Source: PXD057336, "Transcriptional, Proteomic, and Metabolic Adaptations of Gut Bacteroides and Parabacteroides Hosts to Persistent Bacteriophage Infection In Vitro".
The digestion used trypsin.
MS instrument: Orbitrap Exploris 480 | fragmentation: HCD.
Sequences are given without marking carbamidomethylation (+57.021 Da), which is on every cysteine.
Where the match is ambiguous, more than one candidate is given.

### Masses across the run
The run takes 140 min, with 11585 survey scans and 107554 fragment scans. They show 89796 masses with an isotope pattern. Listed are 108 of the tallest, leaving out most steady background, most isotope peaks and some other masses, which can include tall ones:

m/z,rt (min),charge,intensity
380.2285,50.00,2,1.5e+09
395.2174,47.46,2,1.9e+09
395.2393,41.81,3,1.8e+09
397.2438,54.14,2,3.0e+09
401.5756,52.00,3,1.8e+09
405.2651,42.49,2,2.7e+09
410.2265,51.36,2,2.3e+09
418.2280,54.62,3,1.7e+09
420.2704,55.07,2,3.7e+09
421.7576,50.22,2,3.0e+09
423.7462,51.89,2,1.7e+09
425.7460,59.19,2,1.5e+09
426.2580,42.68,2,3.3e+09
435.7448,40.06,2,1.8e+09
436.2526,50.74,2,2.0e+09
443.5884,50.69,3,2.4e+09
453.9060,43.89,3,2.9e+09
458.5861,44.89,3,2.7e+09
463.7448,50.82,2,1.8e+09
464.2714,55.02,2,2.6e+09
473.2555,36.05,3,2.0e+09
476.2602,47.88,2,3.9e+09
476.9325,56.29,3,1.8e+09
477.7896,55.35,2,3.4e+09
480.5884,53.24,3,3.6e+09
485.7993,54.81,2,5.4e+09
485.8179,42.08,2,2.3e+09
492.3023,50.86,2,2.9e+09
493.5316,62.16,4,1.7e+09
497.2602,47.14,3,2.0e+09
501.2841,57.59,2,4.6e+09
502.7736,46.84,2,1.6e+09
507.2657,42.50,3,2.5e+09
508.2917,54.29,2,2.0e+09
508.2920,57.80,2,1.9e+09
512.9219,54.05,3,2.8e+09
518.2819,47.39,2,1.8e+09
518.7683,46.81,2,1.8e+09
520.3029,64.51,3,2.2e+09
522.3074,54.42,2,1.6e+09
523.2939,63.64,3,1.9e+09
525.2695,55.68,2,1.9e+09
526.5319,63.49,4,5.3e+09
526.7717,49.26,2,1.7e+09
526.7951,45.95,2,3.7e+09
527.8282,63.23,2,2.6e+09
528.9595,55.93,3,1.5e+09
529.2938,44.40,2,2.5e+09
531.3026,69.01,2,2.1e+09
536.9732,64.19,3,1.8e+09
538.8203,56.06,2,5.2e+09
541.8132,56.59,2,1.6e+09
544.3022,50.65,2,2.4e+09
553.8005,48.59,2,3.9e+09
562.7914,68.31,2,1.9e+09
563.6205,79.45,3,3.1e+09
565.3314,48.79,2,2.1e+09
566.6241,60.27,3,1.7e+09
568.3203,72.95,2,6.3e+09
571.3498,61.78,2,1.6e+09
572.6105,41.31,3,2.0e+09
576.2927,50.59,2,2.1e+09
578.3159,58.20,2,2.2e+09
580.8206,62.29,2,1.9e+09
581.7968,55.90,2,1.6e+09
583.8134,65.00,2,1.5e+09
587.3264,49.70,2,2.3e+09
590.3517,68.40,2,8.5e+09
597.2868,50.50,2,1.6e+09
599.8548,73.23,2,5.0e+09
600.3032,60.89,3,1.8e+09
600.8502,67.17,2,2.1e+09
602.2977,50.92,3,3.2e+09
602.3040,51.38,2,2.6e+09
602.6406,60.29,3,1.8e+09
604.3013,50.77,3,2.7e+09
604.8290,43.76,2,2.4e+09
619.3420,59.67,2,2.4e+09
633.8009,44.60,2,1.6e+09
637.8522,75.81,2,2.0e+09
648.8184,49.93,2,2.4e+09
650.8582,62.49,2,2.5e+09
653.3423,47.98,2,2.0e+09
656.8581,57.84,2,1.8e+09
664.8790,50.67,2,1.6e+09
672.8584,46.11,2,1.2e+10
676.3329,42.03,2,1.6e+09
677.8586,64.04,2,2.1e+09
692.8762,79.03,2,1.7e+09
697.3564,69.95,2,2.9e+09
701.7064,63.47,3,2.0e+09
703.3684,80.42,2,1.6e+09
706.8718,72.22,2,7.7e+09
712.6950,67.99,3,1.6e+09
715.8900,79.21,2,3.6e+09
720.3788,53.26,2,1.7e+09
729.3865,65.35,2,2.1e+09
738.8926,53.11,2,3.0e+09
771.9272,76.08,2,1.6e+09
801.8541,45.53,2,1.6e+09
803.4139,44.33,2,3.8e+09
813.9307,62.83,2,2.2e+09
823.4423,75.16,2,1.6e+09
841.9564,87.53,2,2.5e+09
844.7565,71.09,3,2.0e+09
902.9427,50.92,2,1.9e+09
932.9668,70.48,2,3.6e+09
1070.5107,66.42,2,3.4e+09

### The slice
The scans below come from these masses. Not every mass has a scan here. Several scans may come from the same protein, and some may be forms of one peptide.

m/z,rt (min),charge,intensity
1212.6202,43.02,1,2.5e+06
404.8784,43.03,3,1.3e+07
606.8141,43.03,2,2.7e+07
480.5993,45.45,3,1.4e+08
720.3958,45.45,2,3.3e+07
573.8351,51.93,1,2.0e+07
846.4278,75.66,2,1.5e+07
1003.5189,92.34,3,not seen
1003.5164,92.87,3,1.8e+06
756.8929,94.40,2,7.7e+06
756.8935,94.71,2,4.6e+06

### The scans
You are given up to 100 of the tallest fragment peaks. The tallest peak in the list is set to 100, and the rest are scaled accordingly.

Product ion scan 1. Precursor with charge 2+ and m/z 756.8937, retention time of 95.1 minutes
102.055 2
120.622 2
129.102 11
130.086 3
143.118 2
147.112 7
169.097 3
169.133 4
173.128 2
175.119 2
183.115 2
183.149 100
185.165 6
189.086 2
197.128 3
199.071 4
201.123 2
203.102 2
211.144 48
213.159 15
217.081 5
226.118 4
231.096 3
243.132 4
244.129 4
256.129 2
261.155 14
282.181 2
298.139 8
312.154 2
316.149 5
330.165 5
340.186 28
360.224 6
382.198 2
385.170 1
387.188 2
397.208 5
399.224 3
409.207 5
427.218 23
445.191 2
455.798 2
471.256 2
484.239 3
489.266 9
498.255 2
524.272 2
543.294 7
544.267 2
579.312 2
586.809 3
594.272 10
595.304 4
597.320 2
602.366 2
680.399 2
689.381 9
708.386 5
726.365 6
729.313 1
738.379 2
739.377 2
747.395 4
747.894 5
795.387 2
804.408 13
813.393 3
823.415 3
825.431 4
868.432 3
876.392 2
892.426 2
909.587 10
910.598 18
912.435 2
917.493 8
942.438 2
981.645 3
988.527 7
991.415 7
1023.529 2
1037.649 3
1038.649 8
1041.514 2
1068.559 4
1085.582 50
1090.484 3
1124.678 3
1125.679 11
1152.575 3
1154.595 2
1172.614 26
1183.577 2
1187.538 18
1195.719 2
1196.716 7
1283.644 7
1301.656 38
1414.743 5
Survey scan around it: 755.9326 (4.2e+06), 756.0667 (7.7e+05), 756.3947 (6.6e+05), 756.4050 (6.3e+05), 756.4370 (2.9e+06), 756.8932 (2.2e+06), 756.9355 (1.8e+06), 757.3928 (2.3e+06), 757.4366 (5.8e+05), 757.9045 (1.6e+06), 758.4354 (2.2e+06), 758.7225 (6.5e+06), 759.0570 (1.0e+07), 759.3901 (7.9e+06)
Ion assignments: y1 +K (147.112); y7 (876.392); y8 +D (991.415); y9 +V (1090.484); y10 +P (1187.538); y10++ (594.272); b2 +VL (213.159); y1-H2O (129.102); y1-NH3 (130.086); a2 (185.165)
Leading candidate: VLIPVDFSNYSMK
Match confidence: 90%
Could also be: none close
Further peaks fit a co-eluting peptide: DTVASGAPINAILLR, 2+, precursor 755.93. Ions: y1 (175.119); b2 (217.081); b3 (316.149); b4 (387.188); y8 (909.587); y10 (1037.649); y11 (1124.678); y12 (1195.719)

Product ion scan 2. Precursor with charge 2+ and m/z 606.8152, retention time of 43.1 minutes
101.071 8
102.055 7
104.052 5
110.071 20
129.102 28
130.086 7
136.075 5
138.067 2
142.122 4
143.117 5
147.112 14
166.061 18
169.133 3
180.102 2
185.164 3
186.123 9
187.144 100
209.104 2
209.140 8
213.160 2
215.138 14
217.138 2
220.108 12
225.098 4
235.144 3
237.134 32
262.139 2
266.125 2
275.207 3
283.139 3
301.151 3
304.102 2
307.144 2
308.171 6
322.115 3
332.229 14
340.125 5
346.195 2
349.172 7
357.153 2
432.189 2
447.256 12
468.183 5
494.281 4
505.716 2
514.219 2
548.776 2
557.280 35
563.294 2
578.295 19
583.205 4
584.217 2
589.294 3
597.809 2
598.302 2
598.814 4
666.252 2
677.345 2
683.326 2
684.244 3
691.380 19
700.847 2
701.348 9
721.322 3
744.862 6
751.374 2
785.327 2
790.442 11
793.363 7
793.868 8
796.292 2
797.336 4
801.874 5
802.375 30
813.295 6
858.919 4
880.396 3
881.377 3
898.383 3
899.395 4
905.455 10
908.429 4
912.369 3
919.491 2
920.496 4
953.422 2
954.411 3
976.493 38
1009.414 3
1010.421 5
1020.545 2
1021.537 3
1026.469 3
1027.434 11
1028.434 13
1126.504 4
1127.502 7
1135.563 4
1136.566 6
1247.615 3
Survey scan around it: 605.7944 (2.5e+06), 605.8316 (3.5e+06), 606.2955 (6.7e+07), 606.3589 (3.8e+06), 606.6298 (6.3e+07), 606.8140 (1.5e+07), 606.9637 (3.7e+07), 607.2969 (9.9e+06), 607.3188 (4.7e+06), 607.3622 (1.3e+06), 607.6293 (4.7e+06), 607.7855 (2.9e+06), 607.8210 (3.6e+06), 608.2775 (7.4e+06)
Ion assignments: y1 +K (147.112); y2 +D (262.139); y3 +S (349.172); y6 +NTL (677.345); y8 +DL (905.455); y9 +A (976.493); y10++ +H (557.280); b2 +VH (237.134); b3 +A (308.171); b7 (751.374); y1-H2O (129.102); y1-NH3 (130.086); a2 (209.140); precursor-H2O++ (597.809); precursor-NH3++ (598.302); Imm-H (110.071)
Leading candidate: VHADLNTLSDK
Match confidence: 99%
Could also be: none close
Further peaks fit a co-eluting peptide: TIDSHQDTEVLMDGKK, 3+, precursor 606.30. Ions: b2 (215.138); y2 (275.207); y3 (332.229); y4 (447.256); y5 (578.295); y6 (691.380); y7 (790.442); b7 (797.336); b8 (898.383); y8 (919.491); b9 (1027.434); b10 (1126.504); y10 (1135.563)

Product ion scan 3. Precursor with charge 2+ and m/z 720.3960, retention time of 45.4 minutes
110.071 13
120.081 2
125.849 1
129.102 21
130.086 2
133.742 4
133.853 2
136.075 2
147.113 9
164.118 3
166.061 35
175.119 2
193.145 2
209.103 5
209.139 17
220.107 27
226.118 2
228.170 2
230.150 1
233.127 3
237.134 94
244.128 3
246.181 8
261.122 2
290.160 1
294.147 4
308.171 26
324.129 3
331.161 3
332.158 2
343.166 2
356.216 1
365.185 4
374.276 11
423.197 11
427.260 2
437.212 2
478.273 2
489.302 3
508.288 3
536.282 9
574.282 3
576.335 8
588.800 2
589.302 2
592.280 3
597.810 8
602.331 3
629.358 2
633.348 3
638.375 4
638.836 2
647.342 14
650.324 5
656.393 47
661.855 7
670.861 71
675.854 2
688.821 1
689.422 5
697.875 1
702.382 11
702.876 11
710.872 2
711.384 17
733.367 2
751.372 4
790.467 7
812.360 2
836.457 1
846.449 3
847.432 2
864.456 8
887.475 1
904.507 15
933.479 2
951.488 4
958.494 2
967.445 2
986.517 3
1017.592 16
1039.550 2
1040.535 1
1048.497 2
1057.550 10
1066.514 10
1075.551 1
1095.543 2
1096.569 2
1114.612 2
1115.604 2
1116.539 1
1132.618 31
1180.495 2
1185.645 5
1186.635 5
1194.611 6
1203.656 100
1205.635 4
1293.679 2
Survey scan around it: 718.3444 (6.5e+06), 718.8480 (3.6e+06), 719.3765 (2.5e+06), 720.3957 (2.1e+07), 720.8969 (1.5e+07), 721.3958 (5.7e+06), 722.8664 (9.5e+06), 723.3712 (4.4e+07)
Relative to scan 2, this peptide measures about 227.16 Da heavier. Recurring here: that scan's b2, b3, b7 and y1. Shifted by that mass: that scan's y2 to 489.302 (y4 here), y3 to 576.335 (y5 here), y6 to 904.507 (y8 here), y8 to 1132.618 (y10 here), y9 to 1203.656 (y11 here).
Ion assignments: y1 +K (147.113); y2 +V (246.181); y3 +K (374.276); y4 +D (489.302); y5 +S (576.335); y6 +L (689.422); y7 +T (790.467); y8 +N (904.507); y9 +L (1017.592); y10 +D (1132.618); y11 +A (1203.656); y11++ (602.331); y12++ +H (670.861); b2 +VH (237.134); b3 +A (308.171); b4 +D (423.197); b5 +L (536.282); b6 +N (650.324); b7 +T (751.372); b8 +L (864.456); b9 +S (951.488); b10 +D (1066.514); b11 +K (1194.611); b11++ (597.810); b12 +V (1293.679); b12++ (647.342); y1-H2O (129.102); y1-NH3 (130.086); y2-H2O (228.170); y8-NH3 (887.475); y10-H2O (1114.612); y11-H2O (1185.645); y11-NH3 (1186.635); y12-H2O++ (661.855); b3-H2O (290.160); b7-H2O (733.367); b8-H2O (846.449); b8-NH3 (847.432); b9-H2O (933.479); b10-H2O (1048.497); b11-H2O++ (588.800); a2 (209.139); a5 (508.288); a8 (836.457); precursor-H2O++ (711.384); internal HA (209.103); internal DK (244.128); internal HAD (324.129); internal SDK (331.161); internal HADL (437.212); Imm-H (110.071); b11-H2O++ iso1 (589.302)
Leading candidate: VHADLNTLSDKVK
Match confidence: 99%
Could also be: none close

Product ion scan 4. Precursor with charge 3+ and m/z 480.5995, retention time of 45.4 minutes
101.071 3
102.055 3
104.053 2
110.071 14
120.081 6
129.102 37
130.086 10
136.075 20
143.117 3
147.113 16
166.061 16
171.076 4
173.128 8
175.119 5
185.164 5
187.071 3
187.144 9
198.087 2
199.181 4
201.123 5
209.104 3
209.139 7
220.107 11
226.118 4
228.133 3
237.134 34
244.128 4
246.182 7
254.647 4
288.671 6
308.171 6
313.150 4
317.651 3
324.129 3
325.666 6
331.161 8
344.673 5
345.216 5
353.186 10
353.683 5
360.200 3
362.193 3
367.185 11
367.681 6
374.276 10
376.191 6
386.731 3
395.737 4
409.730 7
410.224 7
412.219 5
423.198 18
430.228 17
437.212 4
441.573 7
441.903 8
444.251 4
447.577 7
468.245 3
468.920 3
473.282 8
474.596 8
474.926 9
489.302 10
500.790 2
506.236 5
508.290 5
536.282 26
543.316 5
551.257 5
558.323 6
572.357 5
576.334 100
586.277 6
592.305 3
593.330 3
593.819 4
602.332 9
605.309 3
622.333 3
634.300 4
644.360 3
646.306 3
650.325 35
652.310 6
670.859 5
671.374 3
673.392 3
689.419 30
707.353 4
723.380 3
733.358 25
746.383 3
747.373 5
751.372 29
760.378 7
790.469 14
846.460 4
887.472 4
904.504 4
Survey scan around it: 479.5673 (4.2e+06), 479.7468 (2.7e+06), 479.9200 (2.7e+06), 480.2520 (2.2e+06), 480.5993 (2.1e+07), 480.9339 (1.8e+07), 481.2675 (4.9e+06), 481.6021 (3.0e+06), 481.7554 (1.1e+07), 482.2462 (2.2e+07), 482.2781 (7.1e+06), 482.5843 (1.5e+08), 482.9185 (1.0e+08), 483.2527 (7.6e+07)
Same neutral mass as scan 3, in a different charge state and at about the same time. Recurring here: scan 3's y3, y4, y5, y6, y7, y8, y11++ and y12++.
Ion assignments: y1 +K (147.113); y2 +V (246.182); y3 +K (374.276); y4 +D (489.302); y5 +S (576.334); y5++ (288.671); y6 +L (689.419); y6++ (345.216); y7 +T (790.469); y7++ (395.737); y8 +N (904.504); y11++ +ADL (602.332); y12++ +H (670.859); y12+++ (447.577); b2 +VH (237.134); b3 +A (308.171); b4 +D (423.198); b5 +L (536.282); b6 +N (650.325); b6++ (325.666); b7 +T (751.372); b7++ (376.191); y1-H2O (129.102); y1-NH3 (130.086); y5-H2O (558.323); y7-H2O++ (386.731); y9-NH3++ (500.790); y11-H2O++ (593.330); y11-NH3++ (593.819); b7-H2O (733.358); b7-H2O++ (367.185); a2 (209.139); a5 (508.290); a6 (622.333); a7 (723.380); precursor-H2O+++ (474.596); precursor-NH3+++ (474.926); internal LS-CO (173.128); internal AD (187.071); internal LS (201.123); internal HA (209.104); internal LN (228.133); internal DK (244.128); internal SDK-H2O (313.150); internal HAD (324.129); internal SDK (331.161); internal SDKV (430.228); internal HADL (437.212); Imm-H (110.071)
Leading candidate: VHADLNTLSDKVK
Match confidence: 99%
Could also be: none close

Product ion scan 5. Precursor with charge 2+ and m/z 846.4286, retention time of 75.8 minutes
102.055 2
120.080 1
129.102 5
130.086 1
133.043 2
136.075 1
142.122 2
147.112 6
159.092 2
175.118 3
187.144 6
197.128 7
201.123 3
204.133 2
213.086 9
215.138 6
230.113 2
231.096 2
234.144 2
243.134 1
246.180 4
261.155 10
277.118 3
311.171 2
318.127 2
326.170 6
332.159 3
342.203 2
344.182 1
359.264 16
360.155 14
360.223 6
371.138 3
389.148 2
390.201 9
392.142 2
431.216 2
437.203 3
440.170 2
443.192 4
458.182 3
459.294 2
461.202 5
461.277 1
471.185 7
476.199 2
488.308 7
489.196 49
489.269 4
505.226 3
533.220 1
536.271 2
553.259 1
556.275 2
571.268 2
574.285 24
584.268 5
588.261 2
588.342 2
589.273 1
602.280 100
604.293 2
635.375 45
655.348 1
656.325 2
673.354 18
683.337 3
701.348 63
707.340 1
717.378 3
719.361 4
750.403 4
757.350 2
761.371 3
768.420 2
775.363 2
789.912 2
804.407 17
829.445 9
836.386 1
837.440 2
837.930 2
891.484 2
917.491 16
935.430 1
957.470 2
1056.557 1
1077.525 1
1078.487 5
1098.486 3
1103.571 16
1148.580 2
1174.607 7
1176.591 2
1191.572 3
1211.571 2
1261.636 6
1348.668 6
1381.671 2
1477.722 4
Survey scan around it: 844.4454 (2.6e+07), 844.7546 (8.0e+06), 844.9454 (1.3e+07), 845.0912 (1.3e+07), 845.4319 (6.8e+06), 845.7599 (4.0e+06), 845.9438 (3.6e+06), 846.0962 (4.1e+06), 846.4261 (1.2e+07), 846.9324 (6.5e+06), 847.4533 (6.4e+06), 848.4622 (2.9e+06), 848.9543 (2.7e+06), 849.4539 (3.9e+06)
Ion assignments: y1 +K (147.112); y2 +G (204.133); y3 +G (261.155); y4 +V (360.223); y5 +V (459.294); y7 +EE (717.378); y8 +S (804.407); y9 +L (917.491); y10 +W (1103.571); y11 +A (1174.607); y12 +S (1261.636); y13 +S (1348.668); y14 +E (1477.722); b2 +IT (215.138); b3 +E (344.182); b4 +S (431.216); b6 +SA (589.273); b7 +W (775.363); y1-H2O (129.102); y1-NH3 (130.086); b2-H2O (197.128); b3-H2O (326.170); b6-H2O (571.268); b7-H2O (757.350); b9-H2O (957.470); a2 (187.144); internal TES (318.127); Imm-E (102.055); Imm-W (159.092)
Leading candidate: ITESSAWLSEEVVGGK
Match confidence: 99%
Could also be: none close

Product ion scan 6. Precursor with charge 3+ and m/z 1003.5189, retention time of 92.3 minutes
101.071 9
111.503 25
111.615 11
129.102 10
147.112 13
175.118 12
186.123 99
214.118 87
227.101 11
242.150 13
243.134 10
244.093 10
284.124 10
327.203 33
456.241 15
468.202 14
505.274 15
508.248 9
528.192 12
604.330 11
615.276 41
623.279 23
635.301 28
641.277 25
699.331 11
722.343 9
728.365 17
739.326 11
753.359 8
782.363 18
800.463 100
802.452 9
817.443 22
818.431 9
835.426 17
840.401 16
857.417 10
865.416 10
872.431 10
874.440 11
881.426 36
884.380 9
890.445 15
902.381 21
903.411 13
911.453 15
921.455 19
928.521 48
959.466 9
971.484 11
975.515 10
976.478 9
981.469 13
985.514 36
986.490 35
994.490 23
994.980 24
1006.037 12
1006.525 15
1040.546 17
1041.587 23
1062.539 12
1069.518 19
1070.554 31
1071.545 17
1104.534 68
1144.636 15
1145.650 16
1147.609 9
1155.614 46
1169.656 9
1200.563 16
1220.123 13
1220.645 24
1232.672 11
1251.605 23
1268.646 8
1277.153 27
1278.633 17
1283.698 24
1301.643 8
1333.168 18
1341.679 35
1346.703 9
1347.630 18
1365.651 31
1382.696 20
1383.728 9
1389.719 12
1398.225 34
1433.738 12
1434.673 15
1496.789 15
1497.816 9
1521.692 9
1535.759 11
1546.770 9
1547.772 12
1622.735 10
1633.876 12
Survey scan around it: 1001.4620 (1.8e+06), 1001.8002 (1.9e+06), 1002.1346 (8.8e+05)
Ion assignments: y1 +R (175.118); y5 (505.274); y6 +V (604.330); y8 +PV (800.463); y9 +Q (928.521); y10 +I (1041.587); y11 +Q (1169.656); y12 +N (1283.698); y14 +NV (1496.789); y15 +H (1633.876); y15++ (817.443); y18++ +TYI (1006.037); y19++ +E (1070.554); y21++ +GI (1155.614); y22++ +E (1220.123); y23++ +N (1277.153); y24++ +E (1341.679); y25++ +L (1398.225); b2 +NV (214.118); b3 +L (327.203); b4 +E (456.241); b6 +NE (699.331); y23-NH3++ (1268.646); y24-NH3++ (1333.168); y25-NH3++ (1389.719); b7-NH3 (739.326); b9-NH3 (981.469); b16-H2O++ (911.453); a2 (186.123); internal QI (242.150); internal LE (243.134); internal EN (244.093); Imm-Q (101.071)
Leading candidate: NVLENEGIETYIHNVNQIQPVVSSGVR
Match confidence: 99%
Could also be: none close

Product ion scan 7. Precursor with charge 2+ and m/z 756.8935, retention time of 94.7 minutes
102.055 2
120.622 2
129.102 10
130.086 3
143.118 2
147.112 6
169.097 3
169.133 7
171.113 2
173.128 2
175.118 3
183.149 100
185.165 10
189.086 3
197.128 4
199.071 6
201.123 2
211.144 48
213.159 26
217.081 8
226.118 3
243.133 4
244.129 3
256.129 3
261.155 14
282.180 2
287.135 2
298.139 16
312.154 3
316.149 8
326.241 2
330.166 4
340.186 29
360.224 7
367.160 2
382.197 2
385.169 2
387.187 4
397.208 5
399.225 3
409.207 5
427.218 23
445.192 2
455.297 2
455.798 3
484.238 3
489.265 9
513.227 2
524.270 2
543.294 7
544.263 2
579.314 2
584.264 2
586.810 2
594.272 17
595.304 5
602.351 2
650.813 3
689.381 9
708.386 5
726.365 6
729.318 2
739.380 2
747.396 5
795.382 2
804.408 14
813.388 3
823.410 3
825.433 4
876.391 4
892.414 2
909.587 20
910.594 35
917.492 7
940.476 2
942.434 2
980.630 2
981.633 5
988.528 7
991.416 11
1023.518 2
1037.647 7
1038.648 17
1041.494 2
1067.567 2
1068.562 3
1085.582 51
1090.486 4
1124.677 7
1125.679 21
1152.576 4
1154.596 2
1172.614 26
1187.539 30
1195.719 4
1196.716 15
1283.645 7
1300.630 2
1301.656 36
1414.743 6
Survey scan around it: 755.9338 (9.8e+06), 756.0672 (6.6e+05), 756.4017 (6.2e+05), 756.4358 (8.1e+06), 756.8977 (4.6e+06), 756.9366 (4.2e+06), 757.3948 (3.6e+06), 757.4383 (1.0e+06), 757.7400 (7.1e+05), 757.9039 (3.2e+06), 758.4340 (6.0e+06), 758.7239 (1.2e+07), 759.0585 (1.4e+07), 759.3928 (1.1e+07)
Same precursor as scan 1 and at about the same time. The peaks in common include scan 1's b2, y1, y7, y8, y9, y10 and y10++.
Ion assignments: y1 +K (147.112); y6 (729.318); y7 +F (876.391); y8 +D (991.416); y9 +V (1090.486); y10 +P (1187.539); y10++ (594.272); y11 +I (1300.630); y11++ (650.813); b2 +VL (213.159); b3 +I (326.241); y1-H2O (129.102); y1-NH3 (130.086); a2 (185.165)
Leading candidate: VLIPVDFSNYSMK
Match confidence: 90%
Could also be: none close
Further peaks fit a co-eluting peptide: DTVASGAPINAILLR, 2+, precursor 755.93. Ions: y1 (175.118); b2 (217.081); b3 (316.149); b4 (387.187); y8 (909.587); y10 (1037.647); y11 (1124.677); y12 (1195.719)

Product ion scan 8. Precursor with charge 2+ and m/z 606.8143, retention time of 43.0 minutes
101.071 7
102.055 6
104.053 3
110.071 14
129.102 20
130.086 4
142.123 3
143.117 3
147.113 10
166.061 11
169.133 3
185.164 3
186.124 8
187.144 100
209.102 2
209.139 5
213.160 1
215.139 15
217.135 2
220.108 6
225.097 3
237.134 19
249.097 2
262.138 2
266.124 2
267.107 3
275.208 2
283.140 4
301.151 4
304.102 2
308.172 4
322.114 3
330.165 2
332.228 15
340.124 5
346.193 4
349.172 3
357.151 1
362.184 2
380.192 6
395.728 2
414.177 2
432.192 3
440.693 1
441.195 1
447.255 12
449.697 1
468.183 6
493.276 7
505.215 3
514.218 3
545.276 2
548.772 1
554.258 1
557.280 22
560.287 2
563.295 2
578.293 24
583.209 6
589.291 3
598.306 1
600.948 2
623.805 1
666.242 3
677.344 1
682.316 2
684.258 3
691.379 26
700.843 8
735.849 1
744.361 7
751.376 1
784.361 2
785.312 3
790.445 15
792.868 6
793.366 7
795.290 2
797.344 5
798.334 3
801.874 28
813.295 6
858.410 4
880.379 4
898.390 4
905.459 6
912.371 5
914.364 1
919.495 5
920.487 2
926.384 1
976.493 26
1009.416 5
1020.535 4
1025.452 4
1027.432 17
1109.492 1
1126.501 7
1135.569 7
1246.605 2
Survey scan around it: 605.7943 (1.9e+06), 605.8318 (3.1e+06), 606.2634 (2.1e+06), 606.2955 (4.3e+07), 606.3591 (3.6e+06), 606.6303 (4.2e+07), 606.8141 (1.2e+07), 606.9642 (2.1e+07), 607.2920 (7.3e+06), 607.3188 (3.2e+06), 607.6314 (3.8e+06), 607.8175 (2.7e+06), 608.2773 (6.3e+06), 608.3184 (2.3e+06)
Same precursor as scan 2 and at about the same time. Recurring here: scan 2's b7, y1, y2, y3, y6, y8, y9 and y10++.
Ion assignments: y1 +K (147.113); y2 +D (262.138); y3 +S (349.172); y5 +TL (563.295); y6 +N (677.344); y8 +DL (905.459); y9 +A (976.493); y10++ +H (557.280); b2 +VH (237.134); b3 +A (308.172); b7 (751.376); y1-H2O (129.102); y1-NH3 (130.086); y10-NH3++ (548.772); a2 (209.139); precursor-NH3++ (598.306); Imm-H (110.071)
Leading candidate: VHADLNTLSDK
Match confidence: 99%
Could also be: none close
Further peaks fit a co-eluting peptide: TIDSHQDTEVLMDGKK, 3+, precursor 606.29. Ions: b2 (215.139); y2 (275.208); b3 (330.165); y3 (332.228); y4 (447.255); b5 (554.258); y5 (578.293); b6 (682.316); y6 (691.379); y7 (790.445); b7 (797.344); b8 (898.390); y8 (919.495); y9 (1020.535); b9 (1027.432); b10 (1126.501); y10 (1135.569)

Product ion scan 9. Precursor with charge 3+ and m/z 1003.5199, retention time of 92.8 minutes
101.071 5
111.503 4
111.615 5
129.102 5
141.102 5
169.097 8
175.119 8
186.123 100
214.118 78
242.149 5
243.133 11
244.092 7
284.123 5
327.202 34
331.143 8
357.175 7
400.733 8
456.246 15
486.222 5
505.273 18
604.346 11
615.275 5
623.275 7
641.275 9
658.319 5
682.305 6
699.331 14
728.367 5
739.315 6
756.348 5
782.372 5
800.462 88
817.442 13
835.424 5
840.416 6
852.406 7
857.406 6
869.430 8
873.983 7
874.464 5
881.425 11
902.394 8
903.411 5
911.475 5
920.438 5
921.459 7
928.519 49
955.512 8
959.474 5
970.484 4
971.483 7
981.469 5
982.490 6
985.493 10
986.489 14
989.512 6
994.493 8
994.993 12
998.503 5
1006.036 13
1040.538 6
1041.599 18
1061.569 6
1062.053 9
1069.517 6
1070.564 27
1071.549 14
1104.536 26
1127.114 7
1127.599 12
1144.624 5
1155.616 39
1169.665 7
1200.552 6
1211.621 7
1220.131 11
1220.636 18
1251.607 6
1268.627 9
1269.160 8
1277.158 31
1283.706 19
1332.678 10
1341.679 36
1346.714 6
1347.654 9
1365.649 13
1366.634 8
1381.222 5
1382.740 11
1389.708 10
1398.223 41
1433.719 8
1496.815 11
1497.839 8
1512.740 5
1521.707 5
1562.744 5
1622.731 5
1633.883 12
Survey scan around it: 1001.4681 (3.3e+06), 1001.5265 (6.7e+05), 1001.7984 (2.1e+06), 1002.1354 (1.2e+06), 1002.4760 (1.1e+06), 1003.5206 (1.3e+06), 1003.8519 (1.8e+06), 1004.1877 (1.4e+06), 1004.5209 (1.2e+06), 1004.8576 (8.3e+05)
Same precursor as scan 6 and at about the same time. Shared peaks include that scan's y15++, y18++, y19++, y21++, y22++, y23++, y24++ and y25++.
Ion assignments: y1 +R (175.119); y5 (505.273); y6 +V (604.346); y8 +PV (800.462); y8++ (400.733); y9 +Q (928.519); y10 +I (1041.599); y11 +Q (1169.665); y12 +N (1283.706); y14 +NV (1496.815); y15 +H (1633.883); y15++ (817.442); y16++ +I (873.983); y17++ +Y (955.512); y18++ +T (1006.036); y19++ +E (1070.564); y20++ +I (1127.114); y21++ +G (1155.616); y22++ +E (1220.131); y23++ +N (1277.158); y24++ +E (1341.679); y25++ +L (1398.223); b2 +NV (214.118); b3 +L (327.202); b4 +E (456.246); b6 +NE (699.331); b7 +G (756.348); b8 +I (869.430); b13 (1512.740); b16++ +NVN (920.438); y19-H2O++ (1061.569); y19-NH3++ (1062.053); y22-NH3++ (1211.621); y23-NH3++ (1268.627); y24-H2O++ (1332.678); y25-NH3++ (1389.708); b6-NH3 (682.305); b7-NH3 (739.315); b8-NH3 (852.406); a2 (186.123); internal QI (242.149); internal LE (243.133); internal EN (244.092); internal LEN (357.175); internal LENE (486.222); Imm-Q (101.071); y22++ iso1 (1220.636)
Leading candidate: NVLENEGIETYIHNVNQIQPVVSSGVR
Match confidence: 99%
Could also be: none close

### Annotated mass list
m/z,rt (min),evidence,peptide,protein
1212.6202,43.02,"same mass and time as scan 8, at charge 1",VHADLNTLSDK,Universal stress protein UspE (A0A6N2VXF6)
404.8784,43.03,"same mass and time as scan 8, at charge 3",VHADLNTLSDK,Universal stress protein UspE (A0A6N2VXF6)
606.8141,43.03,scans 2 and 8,VHADLNTLSDK,Universal stress protein UspE (A0A6N2VXF6)
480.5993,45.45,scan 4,VHADLNTLSDKVK,Universal stress protein UspE (A0A6N2VXF6)
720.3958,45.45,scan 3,VHADLNTLSDKVK,Universal stress protein UspE (A0A6N2VXF6)
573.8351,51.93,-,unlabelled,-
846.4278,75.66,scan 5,ITESSAWLSEEVVGGK,Universal stress protein UspE (A0A6N2VXF6)
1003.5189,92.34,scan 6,NVLENEGIETYIHNVNQIQPVVSSGVR,Universal stress protein UspE (A0A6N2VXF6)
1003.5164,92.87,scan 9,NVLENEGIETYIHNVNQIQPVVSSGVR,Universal stress protein UspE (A0A6N2VXF6)
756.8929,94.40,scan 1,VLIPVDFSNYSMK,Universal stress protein UspE (A0A6N2VXF6)
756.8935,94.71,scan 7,VLIPVDFSNYSMK,Universal stress protein UspE (A0A6N2VXF6)

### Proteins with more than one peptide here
- Scans 1, 2, 3, 4, 5, 6, 7, 8 and 9: 5 peptides of Universal stress protein UspE (BILFYP9_02972, A0A6N2VXF6, Bacteroides intestinalis). These scans cover residues 21-47, 61-76, 87-99 and 153-165 of its 376 residues.